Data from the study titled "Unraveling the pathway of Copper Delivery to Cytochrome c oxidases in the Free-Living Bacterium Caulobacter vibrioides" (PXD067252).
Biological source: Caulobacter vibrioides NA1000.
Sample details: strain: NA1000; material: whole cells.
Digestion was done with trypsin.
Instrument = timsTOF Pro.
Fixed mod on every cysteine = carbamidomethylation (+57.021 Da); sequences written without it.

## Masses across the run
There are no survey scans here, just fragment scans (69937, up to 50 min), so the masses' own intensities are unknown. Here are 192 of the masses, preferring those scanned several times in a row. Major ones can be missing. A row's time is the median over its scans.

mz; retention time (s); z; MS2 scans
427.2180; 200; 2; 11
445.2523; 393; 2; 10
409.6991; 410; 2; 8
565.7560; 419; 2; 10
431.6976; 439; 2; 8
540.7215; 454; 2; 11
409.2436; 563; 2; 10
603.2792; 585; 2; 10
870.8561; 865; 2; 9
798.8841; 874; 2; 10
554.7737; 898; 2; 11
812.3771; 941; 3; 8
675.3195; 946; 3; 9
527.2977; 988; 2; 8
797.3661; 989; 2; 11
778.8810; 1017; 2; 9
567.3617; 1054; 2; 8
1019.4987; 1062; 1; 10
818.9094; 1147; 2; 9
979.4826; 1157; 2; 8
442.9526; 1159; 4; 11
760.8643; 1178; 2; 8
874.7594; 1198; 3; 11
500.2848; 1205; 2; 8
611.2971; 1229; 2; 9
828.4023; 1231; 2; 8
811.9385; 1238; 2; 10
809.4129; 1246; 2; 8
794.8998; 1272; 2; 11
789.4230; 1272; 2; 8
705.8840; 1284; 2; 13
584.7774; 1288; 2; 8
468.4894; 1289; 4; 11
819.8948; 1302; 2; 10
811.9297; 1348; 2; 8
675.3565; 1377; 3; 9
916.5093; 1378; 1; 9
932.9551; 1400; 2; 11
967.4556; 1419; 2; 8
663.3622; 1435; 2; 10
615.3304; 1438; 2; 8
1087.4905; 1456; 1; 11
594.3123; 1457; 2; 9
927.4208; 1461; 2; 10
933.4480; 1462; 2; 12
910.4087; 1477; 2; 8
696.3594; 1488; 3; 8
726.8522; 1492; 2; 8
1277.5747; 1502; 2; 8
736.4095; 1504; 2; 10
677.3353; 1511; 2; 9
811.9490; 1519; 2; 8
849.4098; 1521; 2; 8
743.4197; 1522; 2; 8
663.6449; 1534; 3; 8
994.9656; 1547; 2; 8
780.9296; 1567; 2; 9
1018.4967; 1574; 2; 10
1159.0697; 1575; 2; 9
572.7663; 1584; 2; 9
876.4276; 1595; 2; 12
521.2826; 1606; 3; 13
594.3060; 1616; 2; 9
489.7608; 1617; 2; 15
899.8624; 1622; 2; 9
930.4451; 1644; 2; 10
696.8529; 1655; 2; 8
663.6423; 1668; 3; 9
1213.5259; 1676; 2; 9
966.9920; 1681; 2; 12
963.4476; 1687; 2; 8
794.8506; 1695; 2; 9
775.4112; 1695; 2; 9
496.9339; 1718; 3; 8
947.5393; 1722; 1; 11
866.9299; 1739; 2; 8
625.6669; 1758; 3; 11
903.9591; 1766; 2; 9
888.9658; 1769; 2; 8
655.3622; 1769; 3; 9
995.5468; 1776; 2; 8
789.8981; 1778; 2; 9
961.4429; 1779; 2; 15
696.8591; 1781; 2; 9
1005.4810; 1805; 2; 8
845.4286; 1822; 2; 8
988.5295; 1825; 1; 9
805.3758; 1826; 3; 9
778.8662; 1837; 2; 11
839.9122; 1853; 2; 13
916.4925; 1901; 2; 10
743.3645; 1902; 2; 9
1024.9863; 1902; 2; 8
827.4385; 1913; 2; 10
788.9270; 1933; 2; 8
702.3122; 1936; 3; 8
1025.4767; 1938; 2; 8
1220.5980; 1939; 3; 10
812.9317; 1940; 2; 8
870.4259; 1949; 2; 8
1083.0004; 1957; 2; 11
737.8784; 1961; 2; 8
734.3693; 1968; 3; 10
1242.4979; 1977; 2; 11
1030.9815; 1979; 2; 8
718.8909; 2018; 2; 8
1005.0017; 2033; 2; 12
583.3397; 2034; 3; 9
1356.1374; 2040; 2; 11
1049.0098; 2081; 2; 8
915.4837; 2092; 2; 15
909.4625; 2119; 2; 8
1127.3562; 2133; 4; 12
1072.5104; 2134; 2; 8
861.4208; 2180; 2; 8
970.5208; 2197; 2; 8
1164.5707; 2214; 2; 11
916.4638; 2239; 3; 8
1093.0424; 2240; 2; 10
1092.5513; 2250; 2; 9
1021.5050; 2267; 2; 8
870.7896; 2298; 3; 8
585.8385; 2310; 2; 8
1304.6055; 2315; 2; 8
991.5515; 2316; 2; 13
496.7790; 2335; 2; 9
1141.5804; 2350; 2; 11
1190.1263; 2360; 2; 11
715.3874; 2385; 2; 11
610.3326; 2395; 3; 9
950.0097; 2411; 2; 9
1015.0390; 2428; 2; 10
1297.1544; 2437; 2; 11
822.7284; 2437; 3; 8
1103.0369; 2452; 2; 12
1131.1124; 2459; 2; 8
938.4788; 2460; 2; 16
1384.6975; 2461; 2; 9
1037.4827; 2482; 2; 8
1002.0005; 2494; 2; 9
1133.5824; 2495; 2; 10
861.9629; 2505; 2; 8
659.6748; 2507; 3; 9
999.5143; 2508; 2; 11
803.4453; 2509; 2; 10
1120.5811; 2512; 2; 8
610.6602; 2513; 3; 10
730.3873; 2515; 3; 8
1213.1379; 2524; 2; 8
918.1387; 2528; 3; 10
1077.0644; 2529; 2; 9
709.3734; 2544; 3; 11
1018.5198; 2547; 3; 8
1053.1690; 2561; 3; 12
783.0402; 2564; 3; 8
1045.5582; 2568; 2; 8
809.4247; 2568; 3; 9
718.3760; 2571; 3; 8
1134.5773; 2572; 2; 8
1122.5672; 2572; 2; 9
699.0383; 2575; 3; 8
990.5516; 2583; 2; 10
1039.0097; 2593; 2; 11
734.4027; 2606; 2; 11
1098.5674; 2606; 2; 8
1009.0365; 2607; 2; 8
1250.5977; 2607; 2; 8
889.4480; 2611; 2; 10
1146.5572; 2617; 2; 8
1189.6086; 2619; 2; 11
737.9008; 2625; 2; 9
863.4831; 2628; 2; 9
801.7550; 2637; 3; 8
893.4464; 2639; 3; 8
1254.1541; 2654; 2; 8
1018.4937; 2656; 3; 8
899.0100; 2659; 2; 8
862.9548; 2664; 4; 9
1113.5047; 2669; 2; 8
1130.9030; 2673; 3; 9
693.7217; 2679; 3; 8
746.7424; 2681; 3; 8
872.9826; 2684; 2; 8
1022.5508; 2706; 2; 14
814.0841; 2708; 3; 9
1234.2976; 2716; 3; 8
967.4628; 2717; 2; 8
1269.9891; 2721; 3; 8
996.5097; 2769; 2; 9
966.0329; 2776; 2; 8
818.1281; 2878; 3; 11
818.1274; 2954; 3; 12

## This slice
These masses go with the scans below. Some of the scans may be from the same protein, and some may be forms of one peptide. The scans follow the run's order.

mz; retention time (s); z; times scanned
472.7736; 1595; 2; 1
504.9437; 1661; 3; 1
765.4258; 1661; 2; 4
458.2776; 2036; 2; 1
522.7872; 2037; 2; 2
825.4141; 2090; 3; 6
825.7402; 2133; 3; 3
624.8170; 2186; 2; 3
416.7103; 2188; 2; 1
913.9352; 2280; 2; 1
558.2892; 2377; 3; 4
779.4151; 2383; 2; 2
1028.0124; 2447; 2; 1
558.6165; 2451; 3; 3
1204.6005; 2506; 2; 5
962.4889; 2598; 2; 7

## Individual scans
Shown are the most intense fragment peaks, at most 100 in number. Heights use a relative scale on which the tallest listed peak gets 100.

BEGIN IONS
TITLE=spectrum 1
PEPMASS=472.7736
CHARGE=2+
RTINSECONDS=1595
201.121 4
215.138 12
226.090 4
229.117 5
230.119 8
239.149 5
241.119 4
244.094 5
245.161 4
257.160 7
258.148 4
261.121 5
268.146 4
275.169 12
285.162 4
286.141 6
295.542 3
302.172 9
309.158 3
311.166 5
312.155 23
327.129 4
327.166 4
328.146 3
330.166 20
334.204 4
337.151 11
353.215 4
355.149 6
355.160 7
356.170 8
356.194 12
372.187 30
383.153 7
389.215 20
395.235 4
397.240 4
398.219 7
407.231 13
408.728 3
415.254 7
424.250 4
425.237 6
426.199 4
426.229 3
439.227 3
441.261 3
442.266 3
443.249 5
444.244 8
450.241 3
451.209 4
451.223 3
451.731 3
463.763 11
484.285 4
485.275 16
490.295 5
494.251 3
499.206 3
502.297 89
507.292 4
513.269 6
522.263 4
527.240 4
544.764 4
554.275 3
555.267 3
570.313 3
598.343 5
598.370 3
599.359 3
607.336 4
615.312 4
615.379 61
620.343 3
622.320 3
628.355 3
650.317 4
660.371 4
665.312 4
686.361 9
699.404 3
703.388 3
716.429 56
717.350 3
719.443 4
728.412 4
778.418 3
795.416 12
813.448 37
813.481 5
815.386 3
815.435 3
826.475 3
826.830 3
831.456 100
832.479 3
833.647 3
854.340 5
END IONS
Assignments:
201.121 a2
215.138 int TI
229.117 b2
257.160 y2-H2O
275.169 y2
302.172 a3
312.155 b3-H2O
330.166 b3
356.194 int LNQ
372.187 y3-NH3
389.215 y3
415.254 a4
425.237 b4-H2O
442.266 int TILN
443.249 b4
463.763 precursor-H2O^2+
484.285 y4-H2O
485.275 y4-NH3
502.297 y4
615.379 y5
699.404 y6-NH3
716.429 y6
813.448 y7-H2O
831.456 y7
ID: IDTILNQK
Reliability: very strong, 99%
Protein: ATP synthase subunit alpha (atpA, B8H5I2)

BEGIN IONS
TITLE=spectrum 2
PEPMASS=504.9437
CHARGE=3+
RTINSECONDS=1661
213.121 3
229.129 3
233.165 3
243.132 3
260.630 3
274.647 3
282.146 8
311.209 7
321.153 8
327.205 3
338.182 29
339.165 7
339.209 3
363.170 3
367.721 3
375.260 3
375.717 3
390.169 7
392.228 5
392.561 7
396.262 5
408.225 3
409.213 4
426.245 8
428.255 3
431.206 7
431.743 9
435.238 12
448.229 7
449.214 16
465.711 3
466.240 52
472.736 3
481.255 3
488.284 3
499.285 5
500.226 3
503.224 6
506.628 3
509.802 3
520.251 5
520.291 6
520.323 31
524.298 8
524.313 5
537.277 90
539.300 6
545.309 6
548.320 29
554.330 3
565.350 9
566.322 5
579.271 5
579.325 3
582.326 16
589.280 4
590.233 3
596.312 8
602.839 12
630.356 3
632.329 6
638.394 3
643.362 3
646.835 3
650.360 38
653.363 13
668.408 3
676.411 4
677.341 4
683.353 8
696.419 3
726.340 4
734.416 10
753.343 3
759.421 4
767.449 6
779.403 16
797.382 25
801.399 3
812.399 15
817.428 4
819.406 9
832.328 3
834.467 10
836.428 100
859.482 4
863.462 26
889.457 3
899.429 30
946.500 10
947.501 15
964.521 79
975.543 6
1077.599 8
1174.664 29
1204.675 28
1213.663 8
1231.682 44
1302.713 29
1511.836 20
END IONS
Assignments:
243.132 int EL
260.630 y4-NH3^2+
282.146 b3
321.153 b4-H2O
338.182 y2
339.165 b4
396.262 int GPIK
448.229 y3-H2O
449.214 y3-NH3
466.240 y3
520.251 y4-NH3
524.298 b11^2+
537.277 y4
539.300 y9^2+
579.325 b12-H2O^2+
650.360 y5
734.416 b8
779.403 y6
819.406 y7-NH3
836.428 y7
863.462 b9
946.500 y8-H2O
947.501 y8-NH3
964.521 y8
1077.599 y9
1174.664 y10
1213.663 y11-H2O
1231.682 y11
1302.713 y12
ID: (pyro)-QVAGPIKGELAQYR
Reliability: very strong, 99%
Protein: ATP synthase subunit alpha (atpA, B8H5I2)

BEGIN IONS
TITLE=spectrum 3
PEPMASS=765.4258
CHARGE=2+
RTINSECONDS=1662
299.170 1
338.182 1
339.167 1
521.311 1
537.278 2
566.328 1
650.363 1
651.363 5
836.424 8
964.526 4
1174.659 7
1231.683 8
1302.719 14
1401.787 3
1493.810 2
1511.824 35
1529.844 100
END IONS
Compared with scan 2, this peptide measures about 17.03 Da heavier. Recurring here: scan 2's y2, y4, y5, y7, y8, y10, y11 and y12. Shifted by that mass: scan 2's b3 to 299.170.
Assignments:
299.170 b3
338.182 y2
339.167 b4-NH3
537.278 y4
566.328 b6
650.363 y5
836.424 y7
964.526 y8
1174.659 y10
1231.683 y11
1302.719 y12
1401.787 y13
1529.844 precursor
ID: QVAGPIKGELAQYR
Reliability: very strong, 99%
Protein: ATP synthase subunit alpha (atpA, B8H5I2)

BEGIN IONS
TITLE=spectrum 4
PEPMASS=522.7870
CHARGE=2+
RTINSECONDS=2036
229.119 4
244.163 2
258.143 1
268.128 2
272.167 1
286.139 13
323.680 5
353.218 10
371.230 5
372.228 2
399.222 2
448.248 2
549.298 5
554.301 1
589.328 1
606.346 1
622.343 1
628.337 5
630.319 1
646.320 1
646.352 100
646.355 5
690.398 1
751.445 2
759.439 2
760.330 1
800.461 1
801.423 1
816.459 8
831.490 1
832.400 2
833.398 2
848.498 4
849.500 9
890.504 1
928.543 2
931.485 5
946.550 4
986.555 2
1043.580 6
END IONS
Assignments:
229.119 b2
258.143 a3
268.128 b3-H2O
286.139 b3
323.680 y6^2+
371.230 a4
399.222 b4
448.248 y4
549.298 y5
628.337 y6-H2O
646.352 y6
759.439 y7
816.459 y8
931.485 y9
ID: LDGIPTSSVR
Reliability: very strong, 99%
Protein: ATP synthase subunit alpha (atpA, B8H5I2)

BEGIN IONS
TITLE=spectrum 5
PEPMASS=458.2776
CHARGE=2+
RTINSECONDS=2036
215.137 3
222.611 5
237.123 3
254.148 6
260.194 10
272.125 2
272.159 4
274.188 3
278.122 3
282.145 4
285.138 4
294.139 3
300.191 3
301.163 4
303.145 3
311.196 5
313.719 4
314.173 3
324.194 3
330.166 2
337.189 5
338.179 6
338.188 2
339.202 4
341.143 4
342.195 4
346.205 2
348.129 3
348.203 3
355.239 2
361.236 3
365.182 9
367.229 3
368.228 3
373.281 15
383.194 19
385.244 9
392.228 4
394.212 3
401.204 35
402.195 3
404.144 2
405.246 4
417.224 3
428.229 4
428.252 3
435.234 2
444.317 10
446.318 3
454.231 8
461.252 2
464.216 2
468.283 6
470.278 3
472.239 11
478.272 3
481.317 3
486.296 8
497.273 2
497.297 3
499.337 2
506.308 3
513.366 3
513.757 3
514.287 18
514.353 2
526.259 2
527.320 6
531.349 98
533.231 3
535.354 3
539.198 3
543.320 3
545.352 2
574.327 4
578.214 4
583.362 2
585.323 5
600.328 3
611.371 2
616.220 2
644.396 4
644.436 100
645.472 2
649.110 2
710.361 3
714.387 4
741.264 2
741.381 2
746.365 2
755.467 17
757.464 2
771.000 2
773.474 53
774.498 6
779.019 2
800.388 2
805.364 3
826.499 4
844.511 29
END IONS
Assignments:
254.148 int ISA-H2O
260.194 y2
272.125 b3
272.159 int ISA
313.719 y6-H2O^2+
330.166 int EIS
373.281 y3
385.244 int ISAI
401.204 int AEIS
444.317 y4
454.231 b5-H2O
472.239 b5
531.349 y5
644.436 y6
755.467 y7-H2O
773.474 y7
826.499 y8-H2O
844.511 y8
ID: AAEISAILK
Reliability: very strong, 99%
Protein: ATP synthase subunit alpha (atpA, B8H5I2)

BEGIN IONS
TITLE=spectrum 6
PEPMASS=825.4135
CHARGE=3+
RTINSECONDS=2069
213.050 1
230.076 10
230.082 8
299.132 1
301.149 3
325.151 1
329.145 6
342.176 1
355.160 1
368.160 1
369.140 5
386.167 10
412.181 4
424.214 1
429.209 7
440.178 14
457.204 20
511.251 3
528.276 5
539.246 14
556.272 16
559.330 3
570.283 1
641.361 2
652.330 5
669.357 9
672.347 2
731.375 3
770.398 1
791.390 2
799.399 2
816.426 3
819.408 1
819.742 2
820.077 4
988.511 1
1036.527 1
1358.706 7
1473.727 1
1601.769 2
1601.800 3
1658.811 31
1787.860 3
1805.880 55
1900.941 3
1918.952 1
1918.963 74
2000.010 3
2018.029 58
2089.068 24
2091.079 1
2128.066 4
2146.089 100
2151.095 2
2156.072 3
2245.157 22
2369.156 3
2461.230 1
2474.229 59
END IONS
Assignments:
213.050 b2-NH3
230.076 b2
301.149 a3
329.145 b3
342.176 int NVGA
368.160 b4-H2O
369.140 b4-NH3
386.167 b4
429.209 a5
440.178 b5-NH3
457.204 b5
528.276 a6
539.246 b6-NH3
556.272 b6
559.330 y4
641.361 a7
652.330 b7-NH3
669.357 b7
731.375 y6
799.399 b8-NH3
816.426 b8
819.408 precursor-H2O^3+
819.742 precursor-NH3^3+
820.077 precursor-NH3^3+ 13C
988.511 y8
1036.527 y18-NH3^2+
1358.706 y11
1473.727 y12
1601.800 y13
1658.811 y14
1787.860 y15-H2O
1805.880 y15
1900.941 y16-H2O
1918.963 y16
2000.010 y17-H2O
2018.029 y17
2089.068 y18
2128.066 y19-H2O
2146.089 y19
2245.157 y20
2474.229 precursor
ID: DNVGAVIFGQDQEIKEGDEVRR
Reliability: very strong, 99%
Protein: ATP synthase subunit alpha (atpA, B8H5I2)

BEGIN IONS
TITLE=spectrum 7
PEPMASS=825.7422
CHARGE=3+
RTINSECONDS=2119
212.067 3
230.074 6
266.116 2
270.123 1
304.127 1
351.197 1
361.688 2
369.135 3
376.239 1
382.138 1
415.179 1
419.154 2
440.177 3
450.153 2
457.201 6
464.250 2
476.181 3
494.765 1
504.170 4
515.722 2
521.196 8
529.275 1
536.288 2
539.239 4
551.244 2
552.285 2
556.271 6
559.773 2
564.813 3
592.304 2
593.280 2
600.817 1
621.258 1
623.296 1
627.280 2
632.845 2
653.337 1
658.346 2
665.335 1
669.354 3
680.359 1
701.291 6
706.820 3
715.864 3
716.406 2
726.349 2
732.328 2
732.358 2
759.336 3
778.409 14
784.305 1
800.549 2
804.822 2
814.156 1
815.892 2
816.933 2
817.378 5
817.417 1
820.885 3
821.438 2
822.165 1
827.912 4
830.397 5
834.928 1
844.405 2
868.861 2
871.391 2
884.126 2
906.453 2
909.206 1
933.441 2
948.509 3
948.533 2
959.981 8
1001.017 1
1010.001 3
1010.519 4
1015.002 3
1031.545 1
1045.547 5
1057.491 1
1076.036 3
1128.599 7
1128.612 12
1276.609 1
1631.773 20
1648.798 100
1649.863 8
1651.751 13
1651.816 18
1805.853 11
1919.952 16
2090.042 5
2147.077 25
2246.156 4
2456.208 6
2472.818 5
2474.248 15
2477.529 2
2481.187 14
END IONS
Assignments:
212.067 b2-H2O
230.074 b2
369.135 b4-NH3
440.177 b5-NH3
457.201 b5
494.765 y8^2+
539.239 b6-NH3
556.271 b6
669.354 b7
680.359 y11^2+
830.397 y14^2+
1001.017 y17-H2O^2+
1010.001 y17^2+
1045.547 y18^2+
1919.952 y16
2090.042 y18
2147.077 y19
2246.156 y20
ID: DNVGAVIFGQDQ(deam)EIKEGDEVRR
Reliability: weak, 45%
Other possibilities: DNVGAVIFGQ(deam)DQEIKEGDEVRR - weak, 40%
The fragments leave the site open.
Protein: ATP synthase subunit alpha (atpA, B8H5I2)

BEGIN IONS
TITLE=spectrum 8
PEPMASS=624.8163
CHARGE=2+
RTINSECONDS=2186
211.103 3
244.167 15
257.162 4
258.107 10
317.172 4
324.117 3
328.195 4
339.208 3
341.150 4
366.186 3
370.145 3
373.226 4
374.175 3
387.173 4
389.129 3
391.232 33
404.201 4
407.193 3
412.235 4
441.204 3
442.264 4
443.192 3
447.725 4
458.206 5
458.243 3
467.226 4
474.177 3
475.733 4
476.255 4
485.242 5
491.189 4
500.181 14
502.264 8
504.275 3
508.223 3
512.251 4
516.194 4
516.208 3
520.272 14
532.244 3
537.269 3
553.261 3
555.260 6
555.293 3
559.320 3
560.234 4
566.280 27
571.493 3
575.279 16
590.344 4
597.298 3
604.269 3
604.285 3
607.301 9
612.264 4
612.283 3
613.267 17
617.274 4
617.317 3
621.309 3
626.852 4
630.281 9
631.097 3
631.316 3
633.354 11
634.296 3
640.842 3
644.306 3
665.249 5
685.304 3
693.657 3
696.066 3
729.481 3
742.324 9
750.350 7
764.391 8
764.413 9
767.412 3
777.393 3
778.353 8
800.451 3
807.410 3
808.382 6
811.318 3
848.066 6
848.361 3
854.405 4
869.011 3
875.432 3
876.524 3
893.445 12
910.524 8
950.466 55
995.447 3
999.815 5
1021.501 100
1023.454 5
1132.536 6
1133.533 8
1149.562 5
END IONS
Assignments:
244.167 y2
258.107 int AGE
374.175 int EML
391.232 y3
467.226 b5-H2O
475.733 y8^2+
485.242 b5
502.264 y4-H2O
520.272 y4
566.280 y10-H2O^2+
575.279 y10^2+
633.354 y5
764.391 y6
875.432 y7-H2O
893.445 y7
950.466 y8
1021.501 y9
1132.536 y10-NH3
1149.562 y10
ID: VQAGEMLEFPK
Reliability: very strong, 99%
Protein: ATP synthase subunit alpha (atpA, B8H5I2)

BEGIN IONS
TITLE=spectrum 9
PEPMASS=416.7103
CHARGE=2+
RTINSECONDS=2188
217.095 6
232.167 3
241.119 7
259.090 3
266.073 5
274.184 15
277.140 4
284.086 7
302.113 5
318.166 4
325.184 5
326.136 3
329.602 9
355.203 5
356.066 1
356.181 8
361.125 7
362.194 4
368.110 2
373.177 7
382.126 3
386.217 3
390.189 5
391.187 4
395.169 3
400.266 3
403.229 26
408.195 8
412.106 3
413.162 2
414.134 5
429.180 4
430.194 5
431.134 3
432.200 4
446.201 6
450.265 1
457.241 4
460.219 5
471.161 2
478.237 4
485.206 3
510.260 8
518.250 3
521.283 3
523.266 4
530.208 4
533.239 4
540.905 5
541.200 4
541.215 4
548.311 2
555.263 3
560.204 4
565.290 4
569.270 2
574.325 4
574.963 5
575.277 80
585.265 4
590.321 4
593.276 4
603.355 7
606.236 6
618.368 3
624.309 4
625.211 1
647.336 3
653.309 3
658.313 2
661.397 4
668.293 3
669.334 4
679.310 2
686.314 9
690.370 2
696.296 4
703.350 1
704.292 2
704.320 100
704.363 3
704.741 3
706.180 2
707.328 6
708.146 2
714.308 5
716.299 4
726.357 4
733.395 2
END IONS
Assignments:
241.119 b2-NH3
274.184 y2
403.229 y3
408.195 precursor-NH3^2+
413.162 b4-NH3
430.194 b4
518.250 y4
541.215 b5-H2O
575.277 y5
658.313 b6
686.314 y6-H2O
704.320 y6
ID: KEGDEVR
Reliability: very strong, 99%
Protein: ATP synthase subunit alpha (atpA, B8H5I2)

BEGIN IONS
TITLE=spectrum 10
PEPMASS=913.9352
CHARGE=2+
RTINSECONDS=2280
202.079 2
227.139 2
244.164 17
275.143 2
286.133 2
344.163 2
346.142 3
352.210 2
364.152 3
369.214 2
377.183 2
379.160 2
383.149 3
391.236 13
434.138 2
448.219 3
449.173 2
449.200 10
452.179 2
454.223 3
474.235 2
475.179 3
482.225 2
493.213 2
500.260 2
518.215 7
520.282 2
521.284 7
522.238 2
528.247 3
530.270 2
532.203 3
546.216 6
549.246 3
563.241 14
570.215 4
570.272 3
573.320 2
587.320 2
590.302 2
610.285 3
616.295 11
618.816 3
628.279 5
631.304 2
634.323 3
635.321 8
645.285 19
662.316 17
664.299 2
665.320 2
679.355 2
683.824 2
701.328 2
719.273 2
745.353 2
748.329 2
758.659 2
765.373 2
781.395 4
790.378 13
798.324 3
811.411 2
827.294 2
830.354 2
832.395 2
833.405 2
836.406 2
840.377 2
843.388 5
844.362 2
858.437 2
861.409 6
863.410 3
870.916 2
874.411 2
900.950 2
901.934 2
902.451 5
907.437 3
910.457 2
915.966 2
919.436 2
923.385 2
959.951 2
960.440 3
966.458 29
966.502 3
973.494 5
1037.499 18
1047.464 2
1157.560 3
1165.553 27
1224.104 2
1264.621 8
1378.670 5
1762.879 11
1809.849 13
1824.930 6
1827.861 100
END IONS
Compared with scan 8, the neutral mass is about 578.24 Da heavier. Recurring here: scan 8's y2, y3 and y4.
Assignments:
227.139 y2-NH3
244.164 y2
391.236 y3
449.200 b4
520.282 y4
546.216 b5-NH3
563.241 b5
634.323 a6
645.285 b6-NH3
662.316 b6
790.378 b7
832.395 y15^2+
843.388 b8-H2O
861.409 b8
966.458 y8
973.494 y9-CH4SO
1037.499 y9
1047.464 b10
1165.553 y10
1264.621 y11
1378.670 y12
ID: YGLDNVQAGEM(ox)LEFPK
Reliability: very strong, 99%
Protein: ATP synthase subunit alpha (atpA, B8H5I2)

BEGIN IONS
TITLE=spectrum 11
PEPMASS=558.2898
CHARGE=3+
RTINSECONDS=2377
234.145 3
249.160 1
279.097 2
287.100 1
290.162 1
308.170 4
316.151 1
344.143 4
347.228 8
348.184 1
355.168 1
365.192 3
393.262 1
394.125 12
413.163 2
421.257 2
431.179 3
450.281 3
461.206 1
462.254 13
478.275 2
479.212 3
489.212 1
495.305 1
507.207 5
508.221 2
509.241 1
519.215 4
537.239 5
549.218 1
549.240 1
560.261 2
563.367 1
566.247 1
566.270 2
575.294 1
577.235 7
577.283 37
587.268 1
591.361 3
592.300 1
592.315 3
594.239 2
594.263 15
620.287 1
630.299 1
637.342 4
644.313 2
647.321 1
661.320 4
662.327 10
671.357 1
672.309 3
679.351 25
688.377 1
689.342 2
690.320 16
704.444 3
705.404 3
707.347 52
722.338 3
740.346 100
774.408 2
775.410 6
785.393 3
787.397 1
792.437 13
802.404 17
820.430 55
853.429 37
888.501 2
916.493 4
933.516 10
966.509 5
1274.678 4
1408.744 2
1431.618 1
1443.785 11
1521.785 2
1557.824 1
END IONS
Assignments:
234.145 y2
279.097 int YD
287.100 b3
308.170 int GLH
316.151 int DLS
344.143 int DDL
347.228 y3
365.192 int GLHG
394.125 int YDD
421.257 int LHGL
431.179 int DDLS
462.254 y4
507.207 int IYDD
537.239 b5
560.261 y5-NH3
566.270 a6
577.235 b6-NH3
577.283 y5
594.263 b6
637.342 y11^2+
679.351 a7
689.342 b7-H2O
690.320 b7-NH3
707.347 b7
722.338 y6-H2O
740.346 y6
792.437 a8
820.430 b8
853.429 y7
916.493 b9-NH3
933.516 b9
966.509 y8
1443.785 y13
1557.824 y14
ID: DNGLHGLIIYDDLSK
Reliability: very strong, 99%
Protein: ATP synthase subunit alpha (atpA, B8H5I2)

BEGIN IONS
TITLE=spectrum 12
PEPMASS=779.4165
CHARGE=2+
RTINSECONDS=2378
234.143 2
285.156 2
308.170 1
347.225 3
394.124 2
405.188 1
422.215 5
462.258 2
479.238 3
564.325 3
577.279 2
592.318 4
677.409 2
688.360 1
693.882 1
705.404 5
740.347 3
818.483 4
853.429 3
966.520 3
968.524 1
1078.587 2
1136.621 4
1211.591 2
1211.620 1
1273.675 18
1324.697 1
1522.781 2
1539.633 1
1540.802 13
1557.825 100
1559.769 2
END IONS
Compared with scan 11, this peptide measures about 115.03 Da lighter. The peaks in common include scan 11's y2, y3, y4, y5, y6, y7 and y8. Shifted by that mass: that scan's b5 to 422.215 (b4 here), b6 to 479.238 (b5 here), b7 to 592.318 (b6 here), b8 to 705.404 (b7 here), b9 to 818.483 (b8 here).
Assignments:
234.143 y2
285.156 b3
308.170 int GLH
347.225 y3
394.124 int YDD
405.188 b4-NH3
422.215 b4
462.258 y4
479.238 b5
564.325 a6
577.279 y5
592.318 b6
677.409 a7
693.882 y12^2+
705.404 b7
740.347 y6
818.483 b8
853.429 y7
966.520 y8
1078.587 b10-H2O
1136.621 y10
1211.591 b11
1273.675 y11
1324.697 b12
1557.825 precursor
ID: NGLHGLIIYDDLSK
Reliability: very strong, 99%
Protein: ATP synthase subunit alpha (atpA, B8H5I2)

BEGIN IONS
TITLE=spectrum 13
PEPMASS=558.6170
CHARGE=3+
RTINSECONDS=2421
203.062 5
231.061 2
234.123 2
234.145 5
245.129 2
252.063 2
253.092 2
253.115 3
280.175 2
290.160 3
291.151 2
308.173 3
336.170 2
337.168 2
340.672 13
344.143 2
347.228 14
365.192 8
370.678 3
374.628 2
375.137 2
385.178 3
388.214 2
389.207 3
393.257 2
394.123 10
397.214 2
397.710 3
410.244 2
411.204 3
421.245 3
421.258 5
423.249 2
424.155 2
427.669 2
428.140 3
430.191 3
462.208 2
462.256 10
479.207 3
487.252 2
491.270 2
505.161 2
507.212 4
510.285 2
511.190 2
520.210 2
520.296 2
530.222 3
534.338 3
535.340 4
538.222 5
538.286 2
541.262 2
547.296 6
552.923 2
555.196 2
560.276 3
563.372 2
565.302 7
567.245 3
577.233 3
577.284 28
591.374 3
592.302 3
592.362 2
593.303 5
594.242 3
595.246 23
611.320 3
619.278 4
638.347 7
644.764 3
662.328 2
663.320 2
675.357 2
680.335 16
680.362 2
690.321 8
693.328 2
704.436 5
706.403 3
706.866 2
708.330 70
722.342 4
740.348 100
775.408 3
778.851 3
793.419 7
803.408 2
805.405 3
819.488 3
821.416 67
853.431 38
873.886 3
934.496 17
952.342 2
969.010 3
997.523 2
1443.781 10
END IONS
Relative to scan 11, the neutral mass is about 0.98 Da heavier. Shared peaks include scan 11's y2, y3, y4, y5, y6, y7 and y13. Shifted by that mass: scan 11's b5 to 538.222, b6 to 595.246, b7 to 708.330, b8 to 821.416, b9 to 934.496.
Assignments:
231.061 b2
234.145 y2
308.173 int GLH
344.143 int DDL
347.228 y3
365.192 int GLHG
370.678 y6^2+
394.123 int YDD
421.258 int LHGL
462.256 y4
520.210 b5-H2O
538.222 b5
577.233 b6-H2O
577.284 y5
595.246 b6
680.335 a7
690.321 b7-H2O
708.330 b7
722.342 y6-H2O
740.348 y6
793.419 a8
803.408 b8-H2O
821.416 b8
853.431 y7
934.496 b9
1443.781 y13
ID: DN(deam)GLHGLIIYDDLSK
Reliability: very strong, 98%
Protein: ATP synthase subunit alpha (atpA, B8H5I2)

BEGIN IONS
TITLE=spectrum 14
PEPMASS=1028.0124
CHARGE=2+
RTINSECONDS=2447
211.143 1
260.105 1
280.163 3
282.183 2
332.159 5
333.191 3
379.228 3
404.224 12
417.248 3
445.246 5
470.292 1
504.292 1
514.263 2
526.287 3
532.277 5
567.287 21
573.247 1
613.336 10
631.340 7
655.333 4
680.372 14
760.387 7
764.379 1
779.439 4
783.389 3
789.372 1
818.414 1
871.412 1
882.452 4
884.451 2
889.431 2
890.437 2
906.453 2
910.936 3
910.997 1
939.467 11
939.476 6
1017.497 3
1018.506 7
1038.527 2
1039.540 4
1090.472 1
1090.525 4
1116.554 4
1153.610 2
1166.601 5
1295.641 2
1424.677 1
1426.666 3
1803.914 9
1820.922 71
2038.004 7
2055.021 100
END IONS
Assignments:
211.143 int PL
260.105 int VC
282.183 int APL
332.159 b3
333.191 y3
404.224 y4
417.248 a4
445.246 b4
514.263 b5-H2O
526.287 int PLSVE
532.277 b5
567.287 y5
613.336 b6-H2O
631.340 b6
655.333 int PLSVEE
680.372 y6
760.387 b7
779.439 y7
871.412 b8-H2O
889.431 b8
939.476 y8
1017.497 b9
1038.527 y9
1116.554 b10
1166.601 y10
1295.641 y11
1424.677 y12
1803.914 y16-NH3
1820.922 y16
2055.021 precursor
ID: YAPLSVEEQVCVIYAGTR
Reliability: very strong, 99%
Protein: ATP synthase subunit alpha (atpA, B8H5I2)

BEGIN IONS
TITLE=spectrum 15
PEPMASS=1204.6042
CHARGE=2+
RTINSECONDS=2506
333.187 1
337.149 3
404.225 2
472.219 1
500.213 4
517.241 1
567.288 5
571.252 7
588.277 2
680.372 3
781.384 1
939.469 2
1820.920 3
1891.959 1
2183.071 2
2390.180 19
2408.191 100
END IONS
Against scan 14, the neutral mass is about 353.18 Da heavier. The peaks in common include scan 14's y3, y4, y5, y6, y8 and y16.
Assignments:
333.187 y3
337.149 b3-NH3
404.225 y4
500.213 b4-NH3
517.241 b4
567.288 y5
571.252 b5-NH3
588.277 b5
680.372 y6
781.384 b7-NH3
939.469 y8
1820.920 y16
1891.959 y17
2183.071 y19
2408.191 precursor
ID: QPQYAPLSVEEQVCVIYAGTR
Reliability: strong, 90%
Protein: ATP synthase subunit alpha (atpA, B8H5I2)

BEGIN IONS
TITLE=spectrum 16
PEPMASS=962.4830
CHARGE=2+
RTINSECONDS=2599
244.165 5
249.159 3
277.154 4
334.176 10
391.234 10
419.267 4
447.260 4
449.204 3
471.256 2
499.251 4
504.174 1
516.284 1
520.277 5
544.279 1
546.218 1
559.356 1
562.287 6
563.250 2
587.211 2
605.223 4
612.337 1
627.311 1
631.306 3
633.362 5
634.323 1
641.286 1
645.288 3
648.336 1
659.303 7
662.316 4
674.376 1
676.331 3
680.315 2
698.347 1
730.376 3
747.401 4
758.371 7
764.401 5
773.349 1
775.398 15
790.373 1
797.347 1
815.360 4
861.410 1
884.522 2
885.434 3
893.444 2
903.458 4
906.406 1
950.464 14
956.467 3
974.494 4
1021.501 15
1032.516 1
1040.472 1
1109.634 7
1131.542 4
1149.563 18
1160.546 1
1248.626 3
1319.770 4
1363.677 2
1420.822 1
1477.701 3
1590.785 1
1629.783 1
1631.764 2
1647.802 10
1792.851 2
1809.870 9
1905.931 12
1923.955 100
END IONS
Relative to scan 8, this peptide measures about 675.33 Da heavier. The peaks in common include scan 8's y3, y4, y5, y6, y7, y8, y9 and y10.
Assignments:
244.165 y2
249.159 a2
277.154 b2
334.176 b3
391.234 y3
419.267 a4
447.260 b4
449.204 int YGLD
520.277 y4
544.279 b5-H2O
562.287 b5
633.362 y5
648.336 a6
659.303 b6-NH3
676.331 b6
747.401 a7
758.371 b7-NH3
764.401 y6
775.398 b7
893.444 y7
903.458 b8
950.464 y8
974.494 b9
1021.501 y9
1131.542 y10-H2O
1149.563 y10
1248.626 y11
1477.701 y13
1590.785 y14
1629.783 y15-H2O
1647.802 y15
1792.851 y16-H2O
1923.955 precursor
ID: IYGLDNVQAGEMLEFPK
Reliability: very strong, 99%
Protein: ATP synthase subunit alpha (atpA, B8H5I2)
Further peaks fit a co-eluting peptide: LDCDTPLPQPLDALTVR, charge 2, m/z 962.50; its peaks: b4 504.174, y5 559.356, b5 605.223, b7 815.360, y8 884.522, b9 1040.472, y10 1109.634, y12 1319.770, y13 1420.822

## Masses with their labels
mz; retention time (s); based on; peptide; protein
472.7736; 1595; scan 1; IDTILNQK; atpA
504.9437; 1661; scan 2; (pyro)-QVAGPIKGELAQYR; atpA
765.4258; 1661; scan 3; QVAGPIKGELAQYR; atpA
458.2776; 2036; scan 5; AAEISAILK; atpA
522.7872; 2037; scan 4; LDGIPTSSVR; atpA
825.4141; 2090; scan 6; DNVGAVIFGQDQEIKEGDEVRR; atpA
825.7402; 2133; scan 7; DNVGAVIFGQDQ(deam)EIKEGDEVRR (site uncertain); atpA
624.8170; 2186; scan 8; VQAGEMLEFPK; atpA
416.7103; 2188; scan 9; KEGDEVR; atpA
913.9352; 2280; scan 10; YGLDNVQAGEM(ox)LEFPK; atpA
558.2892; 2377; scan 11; DNGLHGLIIYDDLSK; atpA
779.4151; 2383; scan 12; NGLHGLIIYDDLSK; atpA
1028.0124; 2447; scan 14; YAPLSVEEQVCVIYAGTR; atpA
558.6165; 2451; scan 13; DN(deam)GLHGLIIYDDLSK; atpA
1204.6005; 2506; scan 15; QPQYAPLSVEEQVCVIYAGTR; atpA
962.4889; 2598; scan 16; IYGLDNVQAGEMLEFPK; atpA

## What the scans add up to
- Scans 1, 2, 3, 4, 5, 6, 7, 8, 9, 10, 11, 12, 13, 14, 15 and 16: 13 peptides of ATP synthase subunit alpha (atpA, B8H5I2). These scans cover residues 5-13, 41-57, 70-91, 181-188, 260-274, 386-399, 431-451 and 454-463 of its 510 residues.